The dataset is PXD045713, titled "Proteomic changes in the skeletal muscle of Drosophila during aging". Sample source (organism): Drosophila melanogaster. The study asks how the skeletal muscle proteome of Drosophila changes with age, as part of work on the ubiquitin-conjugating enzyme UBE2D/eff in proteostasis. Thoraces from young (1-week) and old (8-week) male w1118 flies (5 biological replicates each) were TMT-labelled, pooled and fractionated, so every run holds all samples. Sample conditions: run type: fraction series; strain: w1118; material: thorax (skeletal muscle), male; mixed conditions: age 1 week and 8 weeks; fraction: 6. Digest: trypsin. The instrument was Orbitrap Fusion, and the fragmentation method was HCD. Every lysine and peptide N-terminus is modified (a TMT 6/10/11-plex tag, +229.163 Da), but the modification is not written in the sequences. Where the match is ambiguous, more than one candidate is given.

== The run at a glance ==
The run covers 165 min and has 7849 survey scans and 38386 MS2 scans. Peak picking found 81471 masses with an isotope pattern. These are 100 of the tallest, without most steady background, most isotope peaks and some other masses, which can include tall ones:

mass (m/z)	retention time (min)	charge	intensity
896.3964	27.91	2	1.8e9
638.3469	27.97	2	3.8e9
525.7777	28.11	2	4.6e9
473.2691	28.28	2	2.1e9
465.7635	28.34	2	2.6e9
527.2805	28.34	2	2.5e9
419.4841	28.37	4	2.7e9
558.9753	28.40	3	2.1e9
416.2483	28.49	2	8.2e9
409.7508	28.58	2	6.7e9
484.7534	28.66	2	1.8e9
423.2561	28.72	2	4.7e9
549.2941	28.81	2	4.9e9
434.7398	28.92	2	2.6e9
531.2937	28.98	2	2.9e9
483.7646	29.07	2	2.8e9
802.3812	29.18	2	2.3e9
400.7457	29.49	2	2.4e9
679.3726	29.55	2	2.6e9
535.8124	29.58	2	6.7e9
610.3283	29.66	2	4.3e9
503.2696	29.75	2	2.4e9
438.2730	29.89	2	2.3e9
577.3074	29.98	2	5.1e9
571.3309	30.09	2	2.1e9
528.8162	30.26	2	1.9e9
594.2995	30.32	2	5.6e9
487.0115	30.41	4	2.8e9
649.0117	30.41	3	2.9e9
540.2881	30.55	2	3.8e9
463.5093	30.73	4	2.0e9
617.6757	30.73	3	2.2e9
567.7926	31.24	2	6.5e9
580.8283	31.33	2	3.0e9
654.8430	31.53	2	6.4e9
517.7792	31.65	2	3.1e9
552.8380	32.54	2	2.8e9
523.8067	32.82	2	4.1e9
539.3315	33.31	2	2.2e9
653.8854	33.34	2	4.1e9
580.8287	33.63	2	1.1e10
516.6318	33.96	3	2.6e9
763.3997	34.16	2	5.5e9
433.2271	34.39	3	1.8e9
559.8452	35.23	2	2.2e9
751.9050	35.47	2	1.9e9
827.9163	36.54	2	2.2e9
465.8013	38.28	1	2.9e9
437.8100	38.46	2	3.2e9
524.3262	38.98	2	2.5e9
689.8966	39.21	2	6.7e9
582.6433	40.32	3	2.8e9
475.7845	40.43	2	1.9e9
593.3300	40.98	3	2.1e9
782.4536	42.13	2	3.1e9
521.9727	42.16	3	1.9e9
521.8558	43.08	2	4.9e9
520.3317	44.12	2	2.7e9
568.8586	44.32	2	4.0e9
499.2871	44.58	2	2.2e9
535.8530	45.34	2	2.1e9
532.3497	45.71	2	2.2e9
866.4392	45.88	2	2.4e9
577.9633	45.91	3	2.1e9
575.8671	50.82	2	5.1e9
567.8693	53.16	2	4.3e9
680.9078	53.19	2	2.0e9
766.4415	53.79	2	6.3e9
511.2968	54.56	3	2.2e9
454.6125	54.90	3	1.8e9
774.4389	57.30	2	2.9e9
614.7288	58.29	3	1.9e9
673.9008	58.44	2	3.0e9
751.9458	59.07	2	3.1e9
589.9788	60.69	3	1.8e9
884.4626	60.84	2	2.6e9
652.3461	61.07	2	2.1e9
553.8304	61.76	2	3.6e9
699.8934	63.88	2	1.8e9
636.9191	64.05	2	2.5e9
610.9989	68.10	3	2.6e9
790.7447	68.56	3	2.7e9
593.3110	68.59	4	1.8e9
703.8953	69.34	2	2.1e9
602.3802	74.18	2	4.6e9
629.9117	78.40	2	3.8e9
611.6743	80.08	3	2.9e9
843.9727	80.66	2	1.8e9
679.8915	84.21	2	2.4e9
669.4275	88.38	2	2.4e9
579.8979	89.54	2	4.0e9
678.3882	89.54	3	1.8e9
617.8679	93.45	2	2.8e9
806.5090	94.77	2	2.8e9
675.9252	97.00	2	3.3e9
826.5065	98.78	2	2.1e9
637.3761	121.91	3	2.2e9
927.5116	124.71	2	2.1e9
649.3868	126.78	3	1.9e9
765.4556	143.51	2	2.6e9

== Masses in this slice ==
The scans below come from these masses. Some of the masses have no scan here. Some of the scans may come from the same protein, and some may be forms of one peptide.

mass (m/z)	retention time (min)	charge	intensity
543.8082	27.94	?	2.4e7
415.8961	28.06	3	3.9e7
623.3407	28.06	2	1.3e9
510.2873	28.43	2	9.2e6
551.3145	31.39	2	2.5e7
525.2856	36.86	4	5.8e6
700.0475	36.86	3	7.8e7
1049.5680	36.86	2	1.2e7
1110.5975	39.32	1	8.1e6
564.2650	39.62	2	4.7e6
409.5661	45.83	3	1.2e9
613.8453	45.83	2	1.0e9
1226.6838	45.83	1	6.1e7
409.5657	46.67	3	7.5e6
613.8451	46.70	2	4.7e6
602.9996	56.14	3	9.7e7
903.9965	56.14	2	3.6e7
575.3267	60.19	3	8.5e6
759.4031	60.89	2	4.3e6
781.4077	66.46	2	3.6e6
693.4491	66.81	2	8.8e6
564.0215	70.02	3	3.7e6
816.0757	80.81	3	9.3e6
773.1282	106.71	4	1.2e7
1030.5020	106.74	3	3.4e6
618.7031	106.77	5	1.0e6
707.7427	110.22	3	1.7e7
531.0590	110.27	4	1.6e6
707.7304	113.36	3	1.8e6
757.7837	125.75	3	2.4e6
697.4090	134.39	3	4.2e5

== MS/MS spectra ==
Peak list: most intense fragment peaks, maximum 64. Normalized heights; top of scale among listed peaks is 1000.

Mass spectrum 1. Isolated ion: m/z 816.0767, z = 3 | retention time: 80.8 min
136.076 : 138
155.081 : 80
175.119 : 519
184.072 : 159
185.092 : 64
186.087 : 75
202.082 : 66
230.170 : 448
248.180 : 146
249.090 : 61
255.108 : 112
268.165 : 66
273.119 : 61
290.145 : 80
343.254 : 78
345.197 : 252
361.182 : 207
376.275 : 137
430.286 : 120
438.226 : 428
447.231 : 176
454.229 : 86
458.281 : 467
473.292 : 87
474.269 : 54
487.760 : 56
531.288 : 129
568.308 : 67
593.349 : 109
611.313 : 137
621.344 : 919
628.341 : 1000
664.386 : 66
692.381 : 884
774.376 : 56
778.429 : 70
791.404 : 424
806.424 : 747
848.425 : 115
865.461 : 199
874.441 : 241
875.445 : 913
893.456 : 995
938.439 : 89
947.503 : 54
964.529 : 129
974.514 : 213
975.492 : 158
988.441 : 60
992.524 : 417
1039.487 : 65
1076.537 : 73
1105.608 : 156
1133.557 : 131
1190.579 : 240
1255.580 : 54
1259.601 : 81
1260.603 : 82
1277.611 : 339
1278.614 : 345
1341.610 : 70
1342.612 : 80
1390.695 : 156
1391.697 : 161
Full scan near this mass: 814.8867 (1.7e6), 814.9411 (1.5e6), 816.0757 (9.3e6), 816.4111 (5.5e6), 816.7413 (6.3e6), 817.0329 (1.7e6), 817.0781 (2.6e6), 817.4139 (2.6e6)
Candidate: DLYANSVLSGGTTM(ox)YPGIADR, 99%
Protein: Actin, indirect flight muscle (Act88F, P83967)
Annotated peaks: 136.076 imm(Y); 155.081 int. PG; 175.119 y1; 184.072 int. NS-H2O; 186.087 int. AN; 202.082 int. NS; 230.170 whole tag; 249.090 int. TM(ox); 268.165 int. PGI; 273.119 y2-NH3; 290.145 y2; 345.197 b1; 361.182 y3; 430.286 a2; 454.229 int. PGIAD; 458.281 b2; 474.269 y4; 531.288 y5; 593.349 a3; 611.313 y6-NH3; 621.344 b3; 628.341 y6; 664.386 a4; 692.381 b4; 774.376 y7-NH3; 778.429 a5; 791.404 y7; 806.424 b5; 865.461 a6; 874.441 y8-CH4SO; 875.445 b6-H2O; 893.456 b6; 938.439 y8; 964.529 a7; 974.514 b7-H2O; 975.492 b7-NH3; 992.524 b7; 1039.487 y9; 1076.537 y10-CH4SO; 1105.608 b8; 1133.557 y11-CH4SO; 1190.579 y12-CH4SO; 1277.611 y13-CH4SO; 1278.614 y13-CH4SO M+1; 1341.610 y13; 1342.612 y13 M+1; 1390.695 b12-NH3; 1391.697 b12-NH3 M+1

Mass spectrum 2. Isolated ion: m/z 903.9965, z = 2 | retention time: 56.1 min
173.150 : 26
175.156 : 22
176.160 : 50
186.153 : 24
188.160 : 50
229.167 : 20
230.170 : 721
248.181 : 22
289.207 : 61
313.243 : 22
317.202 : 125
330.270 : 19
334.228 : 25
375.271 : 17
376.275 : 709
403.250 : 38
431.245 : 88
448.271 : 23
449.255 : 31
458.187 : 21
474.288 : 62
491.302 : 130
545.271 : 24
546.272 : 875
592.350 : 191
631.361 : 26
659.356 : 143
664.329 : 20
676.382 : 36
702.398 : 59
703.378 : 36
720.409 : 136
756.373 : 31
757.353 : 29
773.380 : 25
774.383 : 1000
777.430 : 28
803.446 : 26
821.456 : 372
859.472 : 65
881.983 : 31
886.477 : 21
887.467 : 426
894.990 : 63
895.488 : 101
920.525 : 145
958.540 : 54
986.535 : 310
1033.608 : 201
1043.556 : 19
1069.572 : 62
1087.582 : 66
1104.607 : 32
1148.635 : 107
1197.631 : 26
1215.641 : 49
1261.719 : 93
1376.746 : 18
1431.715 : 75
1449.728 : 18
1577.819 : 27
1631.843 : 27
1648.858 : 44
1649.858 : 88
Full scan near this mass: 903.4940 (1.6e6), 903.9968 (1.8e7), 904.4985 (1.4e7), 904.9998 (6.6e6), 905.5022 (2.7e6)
Candidate: SNDIDLVTQTDK, 99%
Protein: Inositol-1-monophosphatase (Dmel\CG9391, Q7KTW5)
Annotated peaks: 230.170 whole tag; 289.207 a1; 317.202 b1; 376.275 y1; 403.250 a2; 431.245 b2; 458.187 int. NDID; 491.302 y2; 546.272 b3; 592.350 y3; 631.361 y9++; 659.356 b4; 702.398 y4-H2O; 703.378 y4-NH3; 720.409 y4; 756.373 b5-H2O; 757.353 b5-NH3; 774.383 b5; 803.446 y5-H2O; 821.456 y5; 859.472 a6; 887.467 b6; 894.990 p-H2O++; 895.488 p-NH3++; 920.525 y6; 958.540 a7; 986.535 b7; 1033.608 y7; 1069.572 b8-H2O; 1087.582 b8; 1148.635 y8; 1197.631 b9-H2O; 1215.641 b9; 1261.719 y9; 1376.746 y10; 1431.715 b11

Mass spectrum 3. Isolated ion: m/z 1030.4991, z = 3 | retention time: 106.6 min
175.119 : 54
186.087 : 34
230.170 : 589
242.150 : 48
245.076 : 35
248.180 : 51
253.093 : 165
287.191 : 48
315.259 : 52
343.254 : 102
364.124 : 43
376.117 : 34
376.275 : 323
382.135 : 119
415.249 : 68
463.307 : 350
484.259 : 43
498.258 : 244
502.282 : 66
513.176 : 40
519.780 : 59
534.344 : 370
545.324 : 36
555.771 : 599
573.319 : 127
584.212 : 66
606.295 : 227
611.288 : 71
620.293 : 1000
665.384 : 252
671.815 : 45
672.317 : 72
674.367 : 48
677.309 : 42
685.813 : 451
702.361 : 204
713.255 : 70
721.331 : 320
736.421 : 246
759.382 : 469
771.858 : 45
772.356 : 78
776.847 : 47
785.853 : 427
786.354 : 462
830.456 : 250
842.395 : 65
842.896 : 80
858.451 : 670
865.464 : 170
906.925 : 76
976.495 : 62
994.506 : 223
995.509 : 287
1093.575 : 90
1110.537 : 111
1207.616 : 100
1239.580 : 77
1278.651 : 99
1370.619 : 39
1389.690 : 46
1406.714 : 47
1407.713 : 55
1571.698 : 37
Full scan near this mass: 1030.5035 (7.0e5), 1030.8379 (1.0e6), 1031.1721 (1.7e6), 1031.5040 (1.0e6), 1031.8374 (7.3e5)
Candidate: GQSAEGVHDEMAEIQANVEEAMASK, 99%
Protein: GH17672p (Dmel\CG1213, Q7JVN6)
Annotated peaks: 186.087 int. AN; 230.170 whole tag; 242.150 int. IQ; 245.076 int. DE; 253.093 int. HD; 287.191 b1; 364.124 int. HDE-H2O; 376.117 int. DEM; 376.275 y1; 382.135 int. HDE; 415.249 b2; 463.307 y2; 498.258 b8++; 502.282 b3; 513.176 int. HDEM; 534.344 y3; 545.324 a4; 555.771 b9++; 573.319 b4; 611.288 b10-H2O++; 620.293 b10++; 665.384 y4; 674.367 a5; 685.813 b11++; 702.361 b5; 721.331 b12++; 736.421 y5; 759.382 b6; 776.847 b13-H2O++; 785.853 b13++; 786.354 b13++ M+1; 830.456 a7; 842.395 b14++; 842.896 b14++ M+1; 858.451 b7; 865.464 y6; 976.495 y7-H2O; 994.506 y7; 995.509 b8; 1093.575 y8; 1110.537 b9; 1207.616 y9; 1239.580 b10; 1278.651 y10; 1370.619 b11; 1389.690 y11-NH3; 1406.714 y11; 1407.713 y11 M+1

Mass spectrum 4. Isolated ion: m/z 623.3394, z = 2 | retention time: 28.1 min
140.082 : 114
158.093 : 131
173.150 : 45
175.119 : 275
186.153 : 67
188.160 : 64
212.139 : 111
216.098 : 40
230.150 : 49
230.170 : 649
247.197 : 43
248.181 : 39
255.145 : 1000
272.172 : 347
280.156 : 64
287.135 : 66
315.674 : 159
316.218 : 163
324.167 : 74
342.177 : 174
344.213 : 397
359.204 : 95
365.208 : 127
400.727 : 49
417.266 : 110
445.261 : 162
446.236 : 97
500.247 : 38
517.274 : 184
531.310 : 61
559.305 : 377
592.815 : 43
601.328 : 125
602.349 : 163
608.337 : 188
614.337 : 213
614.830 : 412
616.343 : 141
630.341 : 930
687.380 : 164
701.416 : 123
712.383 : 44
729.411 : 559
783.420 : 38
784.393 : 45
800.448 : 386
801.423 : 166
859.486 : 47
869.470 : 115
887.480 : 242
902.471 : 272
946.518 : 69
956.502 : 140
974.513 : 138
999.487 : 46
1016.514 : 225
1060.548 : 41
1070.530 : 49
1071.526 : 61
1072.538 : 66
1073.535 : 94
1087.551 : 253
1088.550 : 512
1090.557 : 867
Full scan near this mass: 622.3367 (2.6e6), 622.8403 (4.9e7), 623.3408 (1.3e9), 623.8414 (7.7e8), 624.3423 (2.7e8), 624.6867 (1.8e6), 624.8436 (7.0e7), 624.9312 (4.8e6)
Candidate: NTNAVASSPR, 99%
Protein: Uncharacterized protein, isoform L (Dmel\CG1674, H9XVM9)
Annotated peaks: 158.093 y1-NH3; 175.119 y1; 216.098 int. TN; 230.170 whole tag; 255.145 y2-NH3; 272.172 y2; 287.135 int. TNA; 316.218 a1; 342.177 y3-NH3; 344.213 b1; 359.204 y3; 417.266 a2; 445.261 b2; 446.236 y4; 500.247 y5-NH3; 517.274 y5; 531.310 a3; 559.305 b3; 602.349 a4; 614.337 p-H2O++; 614.830 p-NH3++; 616.343 y6; 630.341 b4; 687.380 y7; 701.416 a5; 712.383 b5-NH3; 729.411 b5; 783.420 b6-NH3; 784.393 y8-NH3; 800.448 b6; 801.423 y8; 859.486 a7; 869.470 b7-H2O; 887.480 b7; 902.471 y9; 946.518 a8; 956.502 b8-H2O; 974.513 b8

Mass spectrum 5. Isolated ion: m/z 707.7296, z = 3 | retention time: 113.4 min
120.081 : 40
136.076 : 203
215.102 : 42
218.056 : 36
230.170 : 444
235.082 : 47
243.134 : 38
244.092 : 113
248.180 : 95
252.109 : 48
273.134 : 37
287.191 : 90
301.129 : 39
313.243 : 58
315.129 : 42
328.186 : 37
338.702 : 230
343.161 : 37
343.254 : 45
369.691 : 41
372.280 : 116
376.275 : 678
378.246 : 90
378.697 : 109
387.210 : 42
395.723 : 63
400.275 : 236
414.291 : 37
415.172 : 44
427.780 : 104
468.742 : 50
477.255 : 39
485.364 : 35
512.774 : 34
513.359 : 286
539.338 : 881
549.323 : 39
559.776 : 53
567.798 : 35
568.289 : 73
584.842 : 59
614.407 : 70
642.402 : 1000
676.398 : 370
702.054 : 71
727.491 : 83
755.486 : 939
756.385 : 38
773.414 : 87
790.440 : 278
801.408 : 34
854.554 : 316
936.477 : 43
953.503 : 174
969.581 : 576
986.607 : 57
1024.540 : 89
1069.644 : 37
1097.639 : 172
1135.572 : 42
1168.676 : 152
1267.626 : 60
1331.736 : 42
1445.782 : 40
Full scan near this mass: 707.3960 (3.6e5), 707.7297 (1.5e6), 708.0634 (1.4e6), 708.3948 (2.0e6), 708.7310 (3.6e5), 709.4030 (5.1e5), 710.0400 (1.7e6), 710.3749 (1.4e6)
Candidate: GIIELVDQAYNHYK, 99%
Protein: Tyrosine-protein phosphatase 69D (Ptp69D, P16620)
Annotated peaks: 136.076 imm(Y); 215.102 int. VD; 230.170 whole tag; 243.134 int. IE; 244.092 int. DQ; 252.109 int. NH; 273.134 int. HY-CO; 287.191 b1; 301.129 int. HY; 315.129 int. DQA; 328.186 int. LVD; 338.702 y3++; 343.161 int. VDQ; 372.280 a2; 376.275 y1; 387.210 y4-NH3++; 395.723 y4++; 400.275 b2; 415.172 int. YNH; 468.742 y5-NH3++; 477.255 y5++; 485.364 a3; 512.774 y6++; 513.359 b3; 539.338 y2; 568.289 y7-NH3++; 614.407 a4; 642.402 b4; 676.398 y3; 702.054 p-NH3+++; 727.491 a5; 755.486 b5; 773.414 y4-NH3; 790.440 y4; 854.554 b6; 936.477 y5-NH3; 953.503 y5; 969.581 b7; 1024.540 y6; 1069.644 a8; 1097.639 b8; 1135.572 y7-NH3; 1168.676 b9; 1267.626 y8; 1331.736 b10; 1445.782 b11

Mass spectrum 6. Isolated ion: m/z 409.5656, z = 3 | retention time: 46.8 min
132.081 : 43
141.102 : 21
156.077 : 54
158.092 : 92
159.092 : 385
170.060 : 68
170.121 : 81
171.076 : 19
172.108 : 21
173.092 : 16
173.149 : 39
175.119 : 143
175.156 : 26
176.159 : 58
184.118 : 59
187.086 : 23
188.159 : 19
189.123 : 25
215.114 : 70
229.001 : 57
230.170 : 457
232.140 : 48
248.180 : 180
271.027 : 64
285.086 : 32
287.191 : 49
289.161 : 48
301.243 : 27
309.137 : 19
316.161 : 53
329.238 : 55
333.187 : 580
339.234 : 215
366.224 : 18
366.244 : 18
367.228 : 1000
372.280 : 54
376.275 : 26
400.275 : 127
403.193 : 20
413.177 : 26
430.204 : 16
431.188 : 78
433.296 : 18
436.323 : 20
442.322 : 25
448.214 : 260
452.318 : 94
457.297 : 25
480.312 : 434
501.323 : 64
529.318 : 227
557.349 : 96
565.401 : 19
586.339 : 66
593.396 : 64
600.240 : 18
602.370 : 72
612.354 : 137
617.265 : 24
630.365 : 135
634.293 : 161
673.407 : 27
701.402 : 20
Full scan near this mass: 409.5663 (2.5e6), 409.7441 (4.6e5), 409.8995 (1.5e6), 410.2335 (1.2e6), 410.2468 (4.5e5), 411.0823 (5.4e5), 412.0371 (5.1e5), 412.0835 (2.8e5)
Candidate: HLLWDTGR, 99%
Protein: RH04289p (SdhC, Q8MYW1)
Annotated peaks: 158.092 y1-NH3; 159.092 imm(W); 175.119 y1; 184.118 b1++; 215.114 y2-NH3; 230.170 whole tag; 232.140 y2; 309.137 y5-NH3++; 316.161 y3-NH3; 333.187 y3; 339.234 a1; 367.228 b1; 430.204 y4-H2O; 431.188 y4-NH3; 448.214 y4; 452.318 a2; 480.312 b2; 565.401 a3; 593.396 b3; 617.265 y5-NH3; 634.293 y5

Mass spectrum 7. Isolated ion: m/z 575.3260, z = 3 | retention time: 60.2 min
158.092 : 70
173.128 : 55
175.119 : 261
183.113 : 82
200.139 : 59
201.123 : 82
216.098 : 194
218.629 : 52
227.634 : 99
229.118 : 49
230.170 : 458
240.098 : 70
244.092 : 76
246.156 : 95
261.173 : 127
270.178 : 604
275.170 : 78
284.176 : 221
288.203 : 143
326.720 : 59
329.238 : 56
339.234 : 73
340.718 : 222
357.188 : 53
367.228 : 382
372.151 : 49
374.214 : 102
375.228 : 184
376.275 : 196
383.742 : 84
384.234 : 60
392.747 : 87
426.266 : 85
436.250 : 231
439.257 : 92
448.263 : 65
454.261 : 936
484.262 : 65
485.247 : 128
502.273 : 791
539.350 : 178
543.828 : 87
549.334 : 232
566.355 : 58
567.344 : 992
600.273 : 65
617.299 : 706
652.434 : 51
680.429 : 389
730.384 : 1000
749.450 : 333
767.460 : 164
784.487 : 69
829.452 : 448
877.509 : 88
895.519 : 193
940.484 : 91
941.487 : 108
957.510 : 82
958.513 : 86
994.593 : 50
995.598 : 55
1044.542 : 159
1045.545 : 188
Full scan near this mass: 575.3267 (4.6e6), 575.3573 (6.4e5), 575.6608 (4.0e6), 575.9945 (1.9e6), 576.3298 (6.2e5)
Candidate: HSILSQVLDQQAR, 99%
Protein: GEO07442p1 (PDCD-5, Q9VUZ8)
Annotated peaks: 158.092 y1-NH3; 173.128 int. SI-CO; 175.119 y1; 183.113 int. SI-H2O; 201.123 int. SI; 216.098 int. SQ; 218.629 b2-H2O++; 227.634 b2++; 229.118 int. LD; 230.170 whole tag; 244.092 int. DQ; 246.156 y2; 275.170 b3-H2O++; 284.176 b3++; 339.234 a1; 340.718 b4++; 357.188 y3-NH3; 367.228 b1; 372.151 int. DQQ; 374.214 y3; 375.228 b5-H2O++; 384.234 b5++; 426.266 a2; 436.250 b2-H2O; 439.257 b6-H2O++; 448.263 b6++; 454.261 b2; 484.262 y4-H2O; 485.247 y4-NH3; 502.273 y4; 539.350 a3; 549.334 b3-H2O; 567.344 b3; 600.273 y5-NH3; 617.299 y5; 652.434 a4; 680.429 b4; 730.384 y6; 749.450 b5-H2O; 767.460 b5; 829.452 y7; 877.509 b6-H2O; 895.519 b6; 940.484 y8-NH3; 941.487 y8-NH3 M+1; 957.510 y8; 958.513 y8 M+1; 994.593 b7; 995.598 b7 M+1; 1044.542 y9; 1045.545 y9 M+1

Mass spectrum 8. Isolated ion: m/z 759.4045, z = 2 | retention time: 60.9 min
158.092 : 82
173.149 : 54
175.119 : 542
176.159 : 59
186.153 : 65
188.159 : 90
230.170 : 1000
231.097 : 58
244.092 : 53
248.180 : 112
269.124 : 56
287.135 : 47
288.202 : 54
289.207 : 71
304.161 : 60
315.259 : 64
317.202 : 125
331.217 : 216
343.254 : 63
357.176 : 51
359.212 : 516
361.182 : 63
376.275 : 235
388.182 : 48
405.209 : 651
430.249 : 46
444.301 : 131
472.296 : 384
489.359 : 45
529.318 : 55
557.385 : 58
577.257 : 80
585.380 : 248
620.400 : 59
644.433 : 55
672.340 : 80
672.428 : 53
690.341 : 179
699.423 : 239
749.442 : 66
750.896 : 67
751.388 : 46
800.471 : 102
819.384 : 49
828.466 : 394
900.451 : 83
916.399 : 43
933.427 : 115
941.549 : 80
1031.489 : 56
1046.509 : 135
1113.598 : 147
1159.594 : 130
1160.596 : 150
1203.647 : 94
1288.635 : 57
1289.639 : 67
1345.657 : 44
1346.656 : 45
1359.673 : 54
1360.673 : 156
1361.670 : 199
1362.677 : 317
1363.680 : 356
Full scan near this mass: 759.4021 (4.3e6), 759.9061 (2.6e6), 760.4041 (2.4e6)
Candidate: ELLNEIGDTER, 99%
Protein: LP23833p (Dmel\CG10514, Q9VBT6)
Annotated peaks: 158.092 y1-NH3; 175.119 y1; 230.170 whole tag; 231.097 int. TE; 244.092 int. NE; 287.135 y2-NH3; 304.161 y2; 331.217 a1; 357.176 int. LNE; 359.212 b1; 388.182 y3-NH3; 405.209 y3; 444.301 a2; 472.296 b2; 557.385 a3; 577.257 y5; 585.380 b3; 690.341 y6; 699.423 b4; 750.896 p-NH3++; 800.471 a5; 819.384 y7; 828.466 b5; 916.399 y8-NH3; 933.427 y8; 941.549 b6; 1046.509 y9; 1113.598 b8; 1159.594 y10; 1160.596 y10 M+1

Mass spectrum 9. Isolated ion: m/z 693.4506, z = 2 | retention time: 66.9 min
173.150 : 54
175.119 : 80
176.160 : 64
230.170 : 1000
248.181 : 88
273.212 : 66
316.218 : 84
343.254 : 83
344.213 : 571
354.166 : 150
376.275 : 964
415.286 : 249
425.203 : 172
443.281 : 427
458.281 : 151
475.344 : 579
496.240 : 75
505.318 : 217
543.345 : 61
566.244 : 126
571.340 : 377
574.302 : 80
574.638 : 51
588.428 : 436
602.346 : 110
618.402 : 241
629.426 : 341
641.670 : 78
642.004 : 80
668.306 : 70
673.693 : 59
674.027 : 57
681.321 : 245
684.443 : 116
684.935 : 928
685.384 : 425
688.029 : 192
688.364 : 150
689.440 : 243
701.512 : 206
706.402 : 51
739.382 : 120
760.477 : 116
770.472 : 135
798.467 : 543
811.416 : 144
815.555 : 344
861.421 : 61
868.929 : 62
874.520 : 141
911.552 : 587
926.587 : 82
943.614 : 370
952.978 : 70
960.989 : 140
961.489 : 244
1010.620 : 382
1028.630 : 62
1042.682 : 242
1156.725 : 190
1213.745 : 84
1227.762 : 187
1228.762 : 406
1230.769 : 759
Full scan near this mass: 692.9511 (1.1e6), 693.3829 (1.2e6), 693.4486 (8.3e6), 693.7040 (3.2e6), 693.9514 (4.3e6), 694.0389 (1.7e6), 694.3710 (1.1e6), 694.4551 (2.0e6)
Candidate: NVQNLIVK, 99%
Protein: LP23833p (Dmel\CG10514, Q9VBT6)
Annotated peaks: 230.170 whole tag; 316.218 a1; 344.213 b1; 376.275 y1; 415.286 a2; 443.281 b2; 475.344 y2; 543.345 a3; 571.340 b3; 588.428 y3; 684.443 p-H2O++; 684.935 p-NH3++; 685.384 b4; 701.512 y4; 770.472 a5; 798.467 b5; 815.555 y5; 911.552 b6; 926.587 y6-NH3; 943.614 y6; 1010.620 b7; 1042.682 y7

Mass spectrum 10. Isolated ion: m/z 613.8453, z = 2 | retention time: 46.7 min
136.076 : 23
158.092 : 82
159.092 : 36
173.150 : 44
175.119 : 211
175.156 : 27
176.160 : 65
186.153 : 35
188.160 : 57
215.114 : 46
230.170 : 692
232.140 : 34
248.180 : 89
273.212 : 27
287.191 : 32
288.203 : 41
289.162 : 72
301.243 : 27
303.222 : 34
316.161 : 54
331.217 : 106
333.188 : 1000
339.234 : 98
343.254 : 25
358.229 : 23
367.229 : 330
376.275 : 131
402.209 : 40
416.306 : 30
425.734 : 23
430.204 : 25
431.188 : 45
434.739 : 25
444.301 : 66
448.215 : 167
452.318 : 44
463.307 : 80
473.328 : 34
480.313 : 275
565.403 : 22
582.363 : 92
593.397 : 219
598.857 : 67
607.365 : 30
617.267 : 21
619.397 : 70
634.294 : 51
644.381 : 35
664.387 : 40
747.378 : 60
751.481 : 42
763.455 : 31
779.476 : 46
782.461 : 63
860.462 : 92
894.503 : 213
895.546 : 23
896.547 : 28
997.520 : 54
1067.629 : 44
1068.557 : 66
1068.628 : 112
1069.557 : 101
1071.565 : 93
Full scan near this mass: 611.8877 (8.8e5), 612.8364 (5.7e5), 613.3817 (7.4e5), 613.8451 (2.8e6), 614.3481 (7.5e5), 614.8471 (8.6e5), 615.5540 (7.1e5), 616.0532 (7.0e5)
The same neutral mass as scan 6, in a different charge state and at about the same time. Recurring here: scan 6's b1, b2, b3, y1, y2, y3, y4 and y5.
Candidate: HLLWDTGR, 99%
Protein: RH04289p (SdhC, Q8MYW1)
Annotated peaks: 158.092 y1-NH3; 159.092 imm(W); 175.119 y1; 215.114 y2-NH3; 230.170 whole tag; 232.140 y2; 316.161 y3-NH3; 333.188 y3; 339.234 a1; 367.229 b1; 430.204 y4-H2O; 431.188 y4-NH3; 448.215 y4; 452.318 a2; 480.313 b2; 565.403 a3; 593.397 b3; 617.267 y5-NH3; 634.294 y5; 747.378 y6; 751.481 a4; 779.476 b4; 860.462 y7; 894.503 b5

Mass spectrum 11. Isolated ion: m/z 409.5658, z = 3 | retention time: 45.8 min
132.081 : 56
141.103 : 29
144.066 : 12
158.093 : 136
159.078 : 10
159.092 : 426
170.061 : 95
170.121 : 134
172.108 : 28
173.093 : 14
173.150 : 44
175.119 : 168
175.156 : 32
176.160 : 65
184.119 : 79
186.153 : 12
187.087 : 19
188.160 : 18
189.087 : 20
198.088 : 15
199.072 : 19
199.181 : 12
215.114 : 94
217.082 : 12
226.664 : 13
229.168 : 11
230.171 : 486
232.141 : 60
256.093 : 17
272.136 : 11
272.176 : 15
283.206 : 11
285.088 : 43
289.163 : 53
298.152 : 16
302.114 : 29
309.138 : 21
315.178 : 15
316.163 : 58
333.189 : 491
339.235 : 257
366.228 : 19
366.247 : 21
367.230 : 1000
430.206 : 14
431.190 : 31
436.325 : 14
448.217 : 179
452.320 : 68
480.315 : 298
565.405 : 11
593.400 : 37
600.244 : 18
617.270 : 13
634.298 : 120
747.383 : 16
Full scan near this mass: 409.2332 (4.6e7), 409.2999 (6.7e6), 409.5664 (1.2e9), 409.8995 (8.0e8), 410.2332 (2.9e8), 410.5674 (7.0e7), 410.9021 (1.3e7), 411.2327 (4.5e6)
Same neutral mass as scan 10, in a different charge state. Shared peaks include that scan's b2, b3, y1, y2, y3, y4, y5 and y6.
Candidate: HLLWDTGR, 99%
Protein: RH04289p (SdhC, Q8MYW1)
Annotated peaks: 158.093 y1-NH3; 159.078 int. TG; 159.092 imm(W); 175.119 y1; 184.119 b1++; 189.087 int. DT-CO; 199.072 int. DT-H2O; 215.114 y2-NH3; 217.082 int. DT; 230.171 whole tag; 232.141 y2; 302.114 int. WD; 309.138 y5-NH3++; 315.178 y3-H2O; 316.163 y3-NH3; 333.189 y3; 339.235 a1; 367.230 b1; 430.206 y4-H2O; 431.190 y4-NH3; 448.217 y4; 452.320 a2; 480.315 b2; 565.405 a3; 593.400 b3; 617.270 y5-NH3; 634.298 y5; 747.383 y6

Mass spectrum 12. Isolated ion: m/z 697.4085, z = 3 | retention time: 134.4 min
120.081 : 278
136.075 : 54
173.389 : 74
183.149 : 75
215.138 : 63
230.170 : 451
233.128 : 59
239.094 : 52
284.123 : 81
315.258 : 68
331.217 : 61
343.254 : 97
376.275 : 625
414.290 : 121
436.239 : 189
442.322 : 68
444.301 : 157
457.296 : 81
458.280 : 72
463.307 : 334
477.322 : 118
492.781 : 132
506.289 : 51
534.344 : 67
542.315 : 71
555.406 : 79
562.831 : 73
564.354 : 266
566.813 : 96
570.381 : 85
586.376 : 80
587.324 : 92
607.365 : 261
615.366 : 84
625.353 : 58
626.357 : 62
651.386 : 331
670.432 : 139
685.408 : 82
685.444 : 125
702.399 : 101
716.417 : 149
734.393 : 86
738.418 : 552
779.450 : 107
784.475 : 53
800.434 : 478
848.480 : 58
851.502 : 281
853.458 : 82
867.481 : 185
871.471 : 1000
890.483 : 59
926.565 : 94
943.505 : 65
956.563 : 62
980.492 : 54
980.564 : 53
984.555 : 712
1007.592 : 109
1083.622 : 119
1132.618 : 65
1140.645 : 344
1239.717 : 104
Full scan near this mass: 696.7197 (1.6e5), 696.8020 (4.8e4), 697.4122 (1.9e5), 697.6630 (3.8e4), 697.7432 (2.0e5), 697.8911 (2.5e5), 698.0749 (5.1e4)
Candidate: LNIDDALVGVLSSTSK, 99%
Protein: RE46682p (CG15890, Q6NPA2)
Annotated peaks: 230.170 whole tag; 315.258 a1; 343.254 b1; 376.275 y1; 457.296 b2; 463.307 y2; 564.354 y3; 570.381 b3; 651.386 y4; 685.408 b4; 738.418 y5; 800.434 b5; 851.502 y6; 853.458 b6-H2O; 871.471 b6; 956.563 a7; 984.555 b7; 1007.592 y8; 1083.622 b8; 1140.645 b9; 1239.717 b10

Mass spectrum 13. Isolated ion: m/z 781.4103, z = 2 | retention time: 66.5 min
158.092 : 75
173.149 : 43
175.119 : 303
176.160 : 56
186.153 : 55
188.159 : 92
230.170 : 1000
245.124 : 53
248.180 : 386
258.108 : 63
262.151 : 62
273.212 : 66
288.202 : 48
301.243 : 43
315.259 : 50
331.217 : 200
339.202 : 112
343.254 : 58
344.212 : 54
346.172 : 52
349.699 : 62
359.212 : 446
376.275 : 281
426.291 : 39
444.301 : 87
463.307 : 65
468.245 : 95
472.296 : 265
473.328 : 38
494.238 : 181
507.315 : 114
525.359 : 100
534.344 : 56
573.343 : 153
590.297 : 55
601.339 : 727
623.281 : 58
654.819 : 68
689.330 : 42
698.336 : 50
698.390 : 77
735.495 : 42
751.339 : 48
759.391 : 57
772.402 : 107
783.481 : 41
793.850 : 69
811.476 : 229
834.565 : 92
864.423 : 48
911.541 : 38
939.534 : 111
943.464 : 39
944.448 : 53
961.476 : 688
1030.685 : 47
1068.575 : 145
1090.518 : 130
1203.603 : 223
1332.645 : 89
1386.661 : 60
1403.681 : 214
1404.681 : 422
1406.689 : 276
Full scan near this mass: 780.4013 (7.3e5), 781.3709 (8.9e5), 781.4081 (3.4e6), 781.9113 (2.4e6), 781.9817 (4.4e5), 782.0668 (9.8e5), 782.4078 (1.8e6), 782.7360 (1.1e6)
Candidate: ELEPLQEMTSR, 99%
Protein: MOB kinase activator-like 3 (Mob3, Q9VL13)
Annotated peaks: 158.092 y1-NH3; 175.119 y1; 230.170 whole tag; 245.124 y2-NH3; 258.108 int. QE; 262.151 y2; 331.217 a1; 339.202 int. PLQ; 346.172 y3-NH3; 359.212 b1; 444.301 a2; 468.245 int. EPLQ; 472.296 b2; 494.238 y4; 573.343 a3; 601.339 b3; 623.281 y5; 698.390 b4; 751.339 y6; 772.402 p-H2O++; 783.481 a5; 811.476 b5; 864.423 y7; 911.541 a6; 939.534 b6; 943.464 y8-H2O; 944.448 y8-NH3; 961.476 y8; 1068.575 b7; 1090.518 y9; 1203.603 y10

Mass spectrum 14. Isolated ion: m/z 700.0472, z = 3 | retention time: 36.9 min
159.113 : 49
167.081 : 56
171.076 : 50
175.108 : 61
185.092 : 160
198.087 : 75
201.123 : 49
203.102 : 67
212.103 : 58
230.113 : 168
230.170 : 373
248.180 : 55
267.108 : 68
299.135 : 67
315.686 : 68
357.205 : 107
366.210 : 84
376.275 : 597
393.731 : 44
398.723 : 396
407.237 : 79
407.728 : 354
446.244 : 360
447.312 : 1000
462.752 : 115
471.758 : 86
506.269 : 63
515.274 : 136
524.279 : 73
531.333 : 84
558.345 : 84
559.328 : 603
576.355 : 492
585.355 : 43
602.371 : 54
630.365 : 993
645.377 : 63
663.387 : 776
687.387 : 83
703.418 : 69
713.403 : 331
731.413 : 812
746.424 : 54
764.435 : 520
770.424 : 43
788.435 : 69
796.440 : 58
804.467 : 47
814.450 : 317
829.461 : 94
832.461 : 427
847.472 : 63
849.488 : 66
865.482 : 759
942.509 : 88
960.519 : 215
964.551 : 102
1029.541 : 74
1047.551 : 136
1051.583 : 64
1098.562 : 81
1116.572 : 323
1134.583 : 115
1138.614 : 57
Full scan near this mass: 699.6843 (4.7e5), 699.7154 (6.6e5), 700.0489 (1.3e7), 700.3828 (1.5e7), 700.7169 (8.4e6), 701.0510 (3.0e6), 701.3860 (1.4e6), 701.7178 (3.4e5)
Candidate: SEIATTQSSVTTSEAK, 99%
Protein: Syndapin, isoform C (Synd, A0A0B4KH28)
Annotated peaks: 175.108 int. TT-CO; 185.092 int. TT-H2O; 201.123 int. VT; 203.102 int. TT; 212.103 int. TQ-H2O; 230.113 int. TQ; 230.170 whole tag; 376.275 y1; 446.244 b2; 447.312 y2; 531.333 a3; 558.345 y3-H2O; 559.328 b3; 576.355 y3; 602.371 a4; 630.365 b4; 645.377 y4-H2O; 663.387 y4; 703.418 a5; 713.403 b5-H2O; 731.413 b5; 746.424 y5-H2O; 764.435 y5; 804.467 a6; 814.450 b6-H2O; 832.461 b6; 847.472 y6-H2O; 865.482 y6; 942.509 b7-H2O; 960.519 b7; 964.551 y7; 1029.541 b8-H2O; 1047.551 b8; 1051.583 y8; 1116.572 b9-H2O; 1134.583 b9; 1138.614 y9

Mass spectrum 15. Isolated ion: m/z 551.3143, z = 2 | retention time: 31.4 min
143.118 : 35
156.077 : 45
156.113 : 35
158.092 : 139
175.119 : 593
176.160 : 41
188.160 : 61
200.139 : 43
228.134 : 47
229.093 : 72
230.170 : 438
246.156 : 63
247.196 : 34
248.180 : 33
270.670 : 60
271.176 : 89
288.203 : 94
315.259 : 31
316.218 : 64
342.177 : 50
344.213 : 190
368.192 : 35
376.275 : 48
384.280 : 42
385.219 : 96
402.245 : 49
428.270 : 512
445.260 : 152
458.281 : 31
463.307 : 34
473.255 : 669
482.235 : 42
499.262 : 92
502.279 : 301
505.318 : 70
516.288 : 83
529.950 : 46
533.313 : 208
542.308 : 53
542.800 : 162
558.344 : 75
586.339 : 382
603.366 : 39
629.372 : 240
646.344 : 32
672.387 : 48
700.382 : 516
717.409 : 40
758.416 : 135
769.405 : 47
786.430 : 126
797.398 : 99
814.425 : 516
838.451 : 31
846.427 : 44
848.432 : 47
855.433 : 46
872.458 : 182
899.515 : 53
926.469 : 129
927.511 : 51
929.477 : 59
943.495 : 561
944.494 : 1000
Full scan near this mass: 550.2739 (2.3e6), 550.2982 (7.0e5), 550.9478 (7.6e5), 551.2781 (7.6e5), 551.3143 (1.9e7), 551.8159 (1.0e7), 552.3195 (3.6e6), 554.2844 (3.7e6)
Candidate: NEINNLR, 99%
Protein: Deoxyribodipyrimidine photo-lyase (phr, Q24443)
Annotated peaks: 158.092 y1-NH3; 175.119 y1; 200.139 int. IN-CO; 228.134 int. IN; 229.093 int. NN; 230.170 whole tag; 271.176 y2-NH3; 288.203 y2; 316.218 a1; 342.177 int. INN; 344.213 b1; 385.219 y3-NH3; 402.245 y3; 445.260 a2; 473.255 b2; 499.262 y4-NH3; 516.288 y4; 542.308 p-H2O++; 542.800 p-NH3++; 558.344 a3; 586.339 b3; 629.372 y5; 672.387 a4; 700.382 b4; 758.416 y6; 786.430 a5; 797.398 b5-NH3; 814.425 b5; 899.515 a6; 927.511 b6

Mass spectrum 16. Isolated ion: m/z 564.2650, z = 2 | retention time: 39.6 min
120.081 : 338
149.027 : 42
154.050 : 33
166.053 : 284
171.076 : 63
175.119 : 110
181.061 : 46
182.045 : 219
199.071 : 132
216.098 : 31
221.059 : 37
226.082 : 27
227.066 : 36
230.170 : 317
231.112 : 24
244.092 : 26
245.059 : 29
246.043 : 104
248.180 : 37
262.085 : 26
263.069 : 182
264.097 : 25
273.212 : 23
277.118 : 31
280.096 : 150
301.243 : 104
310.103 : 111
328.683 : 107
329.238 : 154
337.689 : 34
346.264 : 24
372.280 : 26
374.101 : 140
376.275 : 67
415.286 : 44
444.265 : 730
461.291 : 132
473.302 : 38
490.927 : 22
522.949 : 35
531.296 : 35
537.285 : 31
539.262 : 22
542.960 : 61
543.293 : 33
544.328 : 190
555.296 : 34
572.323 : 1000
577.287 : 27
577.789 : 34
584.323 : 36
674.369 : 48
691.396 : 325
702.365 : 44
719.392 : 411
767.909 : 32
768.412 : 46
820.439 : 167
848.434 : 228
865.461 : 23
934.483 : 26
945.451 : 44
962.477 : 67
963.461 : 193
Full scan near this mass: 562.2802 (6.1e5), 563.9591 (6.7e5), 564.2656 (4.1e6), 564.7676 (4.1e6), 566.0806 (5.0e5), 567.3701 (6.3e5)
Candidate: VDQFENM(ox), 99%
Protein: Moesin/ezrin/radixin homolog 1 (Moe, P46150)
Annotated peaks: 120.081 imm(F); 166.053 y1; 216.098 y2-CH4SO; 230.170 whole tag; 244.092 int. DQ; 262.085 y2-H2O; 263.069 y2-NH3; 277.118 int. FE; 280.096 y2; 301.243 a1; 329.238 b1; 444.265 b2; 544.328 a3; 555.296 b3-NH3; 572.323 b3; 691.396 a4; 702.365 b4-NH3; 719.392 b4; 820.439 a5; 848.434 b5; 934.483 a6; 945.451 b6-NH3; 962.477 b6

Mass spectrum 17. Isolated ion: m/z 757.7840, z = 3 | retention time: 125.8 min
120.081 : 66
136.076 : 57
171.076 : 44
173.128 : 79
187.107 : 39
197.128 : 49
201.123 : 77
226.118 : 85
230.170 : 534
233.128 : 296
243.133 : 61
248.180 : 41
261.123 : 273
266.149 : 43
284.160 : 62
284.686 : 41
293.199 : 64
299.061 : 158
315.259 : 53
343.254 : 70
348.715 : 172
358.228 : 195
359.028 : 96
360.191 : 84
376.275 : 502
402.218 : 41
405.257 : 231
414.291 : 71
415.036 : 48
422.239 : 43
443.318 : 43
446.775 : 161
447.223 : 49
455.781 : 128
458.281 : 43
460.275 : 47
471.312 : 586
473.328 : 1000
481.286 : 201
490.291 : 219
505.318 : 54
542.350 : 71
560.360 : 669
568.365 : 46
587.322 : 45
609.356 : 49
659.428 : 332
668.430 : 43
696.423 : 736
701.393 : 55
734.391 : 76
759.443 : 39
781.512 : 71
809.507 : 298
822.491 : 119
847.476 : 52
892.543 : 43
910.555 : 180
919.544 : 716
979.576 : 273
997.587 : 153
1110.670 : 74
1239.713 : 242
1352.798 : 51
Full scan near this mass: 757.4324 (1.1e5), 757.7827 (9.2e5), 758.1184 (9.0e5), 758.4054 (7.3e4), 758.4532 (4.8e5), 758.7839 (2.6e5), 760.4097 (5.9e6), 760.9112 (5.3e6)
Candidate: QLPQLTSLELPYVSPK, 99%
Protein: Serine/threonine-protein kinase mTor (mTor, Q9VK45)
Annotated peaks: 136.076 imm(Y); 173.128 int. SL-CO; 187.107 int. VS; 201.123 int. SL; 226.118 int. PQ; 230.170 whole tag; 233.128 int. PY-CO; 243.133 int. LE; 261.123 int. PY; 266.149 int. VSP-H2O; 284.160 int. VSP; 358.228 b1; 360.191 int. PYV; 376.275 y1; 443.318 a2; 447.223 int. PYVS; 460.275 y6++; 471.312 b2; 473.328 y2; 542.350 y3-H2O; 560.360 y3; 568.365 b3; 659.428 y4; 668.430 a4; 696.423 b4; 781.512 a5; 809.507 b5; 822.491 y5; 892.543 b6-H2O; 910.555 b6; 919.544 y6; 979.576 b7-H2O; 997.587 b7; 1110.670 b8; 1239.713 b9; 1352.798 b10

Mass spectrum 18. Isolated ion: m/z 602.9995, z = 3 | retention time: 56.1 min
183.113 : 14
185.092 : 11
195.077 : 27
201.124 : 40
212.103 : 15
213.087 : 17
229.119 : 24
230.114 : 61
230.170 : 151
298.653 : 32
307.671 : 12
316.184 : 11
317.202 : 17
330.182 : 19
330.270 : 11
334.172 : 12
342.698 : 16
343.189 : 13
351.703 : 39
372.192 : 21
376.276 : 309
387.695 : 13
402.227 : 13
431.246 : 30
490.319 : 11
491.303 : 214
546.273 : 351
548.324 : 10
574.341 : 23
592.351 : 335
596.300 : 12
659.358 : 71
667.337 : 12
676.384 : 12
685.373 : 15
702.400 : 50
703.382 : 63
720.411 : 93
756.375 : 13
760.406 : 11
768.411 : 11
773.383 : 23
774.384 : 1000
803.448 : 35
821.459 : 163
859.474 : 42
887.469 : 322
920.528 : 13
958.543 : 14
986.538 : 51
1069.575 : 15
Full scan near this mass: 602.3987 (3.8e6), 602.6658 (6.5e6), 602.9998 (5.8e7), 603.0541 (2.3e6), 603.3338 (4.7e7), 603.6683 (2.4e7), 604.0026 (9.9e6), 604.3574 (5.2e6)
The same neutral mass as scan 2, in a different charge state and at about the same time. Shared peaks include that scan's b6, b7, y1, y2, y3, y4, y5 and y6.
Candidate: SNDIDLVTQTDK, 99%
Protein: Inositol-1-monophosphatase (Dmel\CG9391, Q7KTW5)
Annotated peaks: 183.113 int. VT-H2O; 201.124 int. VT; 212.103 int. TQ-H2O; 229.119 int. DI; 230.114 int. TQ; 230.170 whole tag; 317.202 b1; 351.703 y4-H2O++; 376.276 y1; 402.227 y5-H2O++; 431.246 b2; 491.303 y2; 546.273 b3; 574.341 y3-H2O; 592.351 y3; 659.358 b4; 702.400 y4-H2O; 703.382 y4-NH3; 720.411 y4; 756.375 b5-H2O; 774.384 b5; 803.448 y5-H2O; 821.459 y5; 859.474 a6; 887.469 b6; 920.528 y6; 958.543 a7; 986.538 b7; 1069.575 b8-H2O

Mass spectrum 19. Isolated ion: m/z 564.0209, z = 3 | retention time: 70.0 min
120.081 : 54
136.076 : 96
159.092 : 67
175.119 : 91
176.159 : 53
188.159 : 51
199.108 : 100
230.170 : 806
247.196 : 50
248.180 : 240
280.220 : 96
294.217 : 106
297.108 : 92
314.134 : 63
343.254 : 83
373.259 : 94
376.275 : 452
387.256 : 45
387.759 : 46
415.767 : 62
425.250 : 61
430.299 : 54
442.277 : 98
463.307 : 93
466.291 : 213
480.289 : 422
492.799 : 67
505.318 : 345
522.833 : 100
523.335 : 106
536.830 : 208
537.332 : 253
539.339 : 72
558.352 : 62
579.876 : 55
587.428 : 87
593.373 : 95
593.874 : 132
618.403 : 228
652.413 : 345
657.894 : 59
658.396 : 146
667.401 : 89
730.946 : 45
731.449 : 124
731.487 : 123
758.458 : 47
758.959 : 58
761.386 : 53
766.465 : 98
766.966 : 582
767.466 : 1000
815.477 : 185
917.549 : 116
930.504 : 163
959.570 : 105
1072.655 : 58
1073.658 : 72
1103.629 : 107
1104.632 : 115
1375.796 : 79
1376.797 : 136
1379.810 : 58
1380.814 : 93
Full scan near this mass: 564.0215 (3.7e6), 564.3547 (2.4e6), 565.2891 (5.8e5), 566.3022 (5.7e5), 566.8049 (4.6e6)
Candidate: KWGELIEK, 99%
Protein: Syndapin, isoform C (Synd, A0A0B4KH28)
Annotated peaks: 159.092 imm(W); 230.170 whole tag; 294.217 b1++; 376.275 y1; 387.256 b2++; 387.759 b2++ M+1; 415.767 b3++; 480.289 b4++; 505.318 y2; 536.830 b5++; 537.332 b5++ M+1; 587.428 b1; 593.373 b6++; 593.874 b6++ M+1; 618.403 y3; 657.894 b7++; 731.487 y4; 917.549 y6; 959.570 b4; 1072.655 b5; 1073.658 b5 M+1; 1103.629 y7; 1104.632 y7 M+1

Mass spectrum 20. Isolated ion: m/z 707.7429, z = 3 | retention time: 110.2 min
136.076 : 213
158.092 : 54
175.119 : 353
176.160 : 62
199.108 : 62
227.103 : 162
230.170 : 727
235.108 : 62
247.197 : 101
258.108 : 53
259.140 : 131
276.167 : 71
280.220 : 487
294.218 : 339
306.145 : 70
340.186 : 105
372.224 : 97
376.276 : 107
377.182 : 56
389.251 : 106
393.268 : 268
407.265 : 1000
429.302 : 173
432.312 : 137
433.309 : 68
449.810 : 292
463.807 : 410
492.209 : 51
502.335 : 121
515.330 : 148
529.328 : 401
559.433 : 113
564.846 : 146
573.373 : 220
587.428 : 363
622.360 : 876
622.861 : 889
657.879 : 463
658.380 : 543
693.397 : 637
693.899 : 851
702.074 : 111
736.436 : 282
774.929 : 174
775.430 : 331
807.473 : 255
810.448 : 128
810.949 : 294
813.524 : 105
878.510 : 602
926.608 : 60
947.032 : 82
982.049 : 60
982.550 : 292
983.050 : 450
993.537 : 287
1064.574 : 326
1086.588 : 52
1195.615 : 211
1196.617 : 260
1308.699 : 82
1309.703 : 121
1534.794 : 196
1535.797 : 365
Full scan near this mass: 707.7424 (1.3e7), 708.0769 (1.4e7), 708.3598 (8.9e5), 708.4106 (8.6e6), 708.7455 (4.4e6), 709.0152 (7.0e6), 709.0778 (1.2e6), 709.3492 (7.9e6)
Candidate: KPEIMADAAYAILTR, 99%
Protein: Hydroxysteroid dehydrogenase-like protein 2 (Hsdl2, Q9VB10)
Annotated peaks: 136.076 imm(Y); 158.092 y1-NH3; 175.119 y1; 199.108 int. PE-CO; 227.103 int. PE; 230.170 whole tag; 235.108 int. AY; 258.108 int. ADA; 259.140 y2-NH3; 276.167 y2; 294.218 b1++; 306.145 int. AAY; 340.186 int. PEI; 372.224 y3-NH3; 377.182 int. AAYA; 389.251 y3; 407.265 b3++; 463.807 b4++; 502.335 y4; 529.328 b5++; 559.433 a1; 564.846 b6++; 573.373 y5; 587.428 b1; 622.360 b7++; 622.861 b7++ M+1; 657.879 b8++; 658.380 b8++ M+1; 693.397 b9++; 693.899 b9++ M+1; 702.074 p-NH3+++; 736.436 y6; 774.929 b10++; 807.473 y7; 810.448 b11++; 813.524 b3; 878.510 y8; 926.608 b4; 993.537 y9; 1064.574 y10; 1195.615 y11; 1196.617 y11 M+1; 1308.699 y12; 1309.703 y12 M+1; 1534.794 y14

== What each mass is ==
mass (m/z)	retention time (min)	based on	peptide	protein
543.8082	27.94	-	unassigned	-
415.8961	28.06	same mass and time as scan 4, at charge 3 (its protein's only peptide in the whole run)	NTNAVASSPR	Uncharacterized protein, isoform L (H9XVM9) (rests on one peptide)
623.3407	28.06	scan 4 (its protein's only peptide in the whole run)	NTNAVASSPR	Uncharacterized protein, isoform L (H9XVM9) (rests on one peptide)
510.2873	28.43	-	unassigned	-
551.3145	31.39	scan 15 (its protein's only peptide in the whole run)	NEINNLR	phr (rests on one peptide)
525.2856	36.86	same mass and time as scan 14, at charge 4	SEIATTQSSVTTSEAK	Synd
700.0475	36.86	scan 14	SEIATTQSSVTTSEAK	Synd
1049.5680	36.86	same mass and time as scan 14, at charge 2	SEIATTQSSVTTSEAK	Synd
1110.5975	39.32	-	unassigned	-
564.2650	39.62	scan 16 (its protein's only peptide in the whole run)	VDQFENM(ox)	Moe (rests on one peptide)
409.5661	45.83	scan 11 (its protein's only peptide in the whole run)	HLLWDTGR	SdhC (rests on one peptide)
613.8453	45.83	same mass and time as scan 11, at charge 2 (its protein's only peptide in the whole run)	HLLWDTGR	SdhC (rests on one peptide)
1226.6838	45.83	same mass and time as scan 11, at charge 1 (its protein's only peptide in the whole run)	HLLWDTGR	SdhC (rests on one peptide)
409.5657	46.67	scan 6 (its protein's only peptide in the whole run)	HLLWDTGR	SdhC (rests on one peptide)
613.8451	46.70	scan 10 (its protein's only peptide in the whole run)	HLLWDTGR	SdhC (rests on one peptide)
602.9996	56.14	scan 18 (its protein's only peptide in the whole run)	SNDIDLVTQTDK	Inositol-1-monophosphatase (Q7KTW5) (rests on one peptide)
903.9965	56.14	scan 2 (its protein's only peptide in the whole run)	SNDIDLVTQTDK	Inositol-1-monophosphatase (Q7KTW5) (rests on one peptide)
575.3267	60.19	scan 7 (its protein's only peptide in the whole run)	HSILSQVLDQQAR	PDCD-5 (rests on one peptide)
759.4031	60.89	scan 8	ELLNEIGDTER	LP23833p (Q9VBT6)
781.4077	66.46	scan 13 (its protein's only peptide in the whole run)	ELEPLQEMTSR	Mob3 (rests on one peptide)
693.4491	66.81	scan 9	NVQNLIVK	LP23833p (Q9VBT6)
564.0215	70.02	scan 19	KWGELIEK	Synd
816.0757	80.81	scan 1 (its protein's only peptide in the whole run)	DLYANSVLSGGTTM(ox)YPGIADR	Act88F (rests on one peptide)
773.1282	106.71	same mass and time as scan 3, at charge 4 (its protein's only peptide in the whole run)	GQSAEGVHDEMAEIQANVEEAMASK	GH17672p (Q7JVN6) (rests on one peptide)
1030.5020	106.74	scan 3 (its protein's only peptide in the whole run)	GQSAEGVHDEMAEIQANVEEAMASK	GH17672p (Q7JVN6) (rests on one peptide)
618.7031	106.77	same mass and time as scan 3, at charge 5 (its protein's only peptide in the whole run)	GQSAEGVHDEMAEIQANVEEAMASK	GH17672p (Q7JVN6) (rests on one peptide)
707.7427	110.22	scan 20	KPEIMADAAYAILTR	Hsdl2
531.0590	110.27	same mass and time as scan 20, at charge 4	KPEIMADAAYAILTR	Hsdl2
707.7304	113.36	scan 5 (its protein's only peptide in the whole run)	GIIELVDQAYNHYK	Ptp69D (rests on one peptide)
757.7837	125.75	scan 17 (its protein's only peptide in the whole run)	QLPQLTSLELPYVSPK	mTor (rests on one peptide)
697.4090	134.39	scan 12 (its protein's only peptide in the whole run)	LNIDDALVGVLSSTSK	RE46682p (Q6NPA2) (rests on one peptide)

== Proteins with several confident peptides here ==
- Scans 8 and 9: 2 peptides of LP23833p (Dmel\CG10514, Q9VBT6). These scans cover residues 62-69 and 104-114 of its 413 residues.
- Scans 14 and 19: 2 peptides of Syndapin, isoform C (Synd, A0A0B4KH28). These scans cover residues 64-71 and 364-379 of its 495 residues.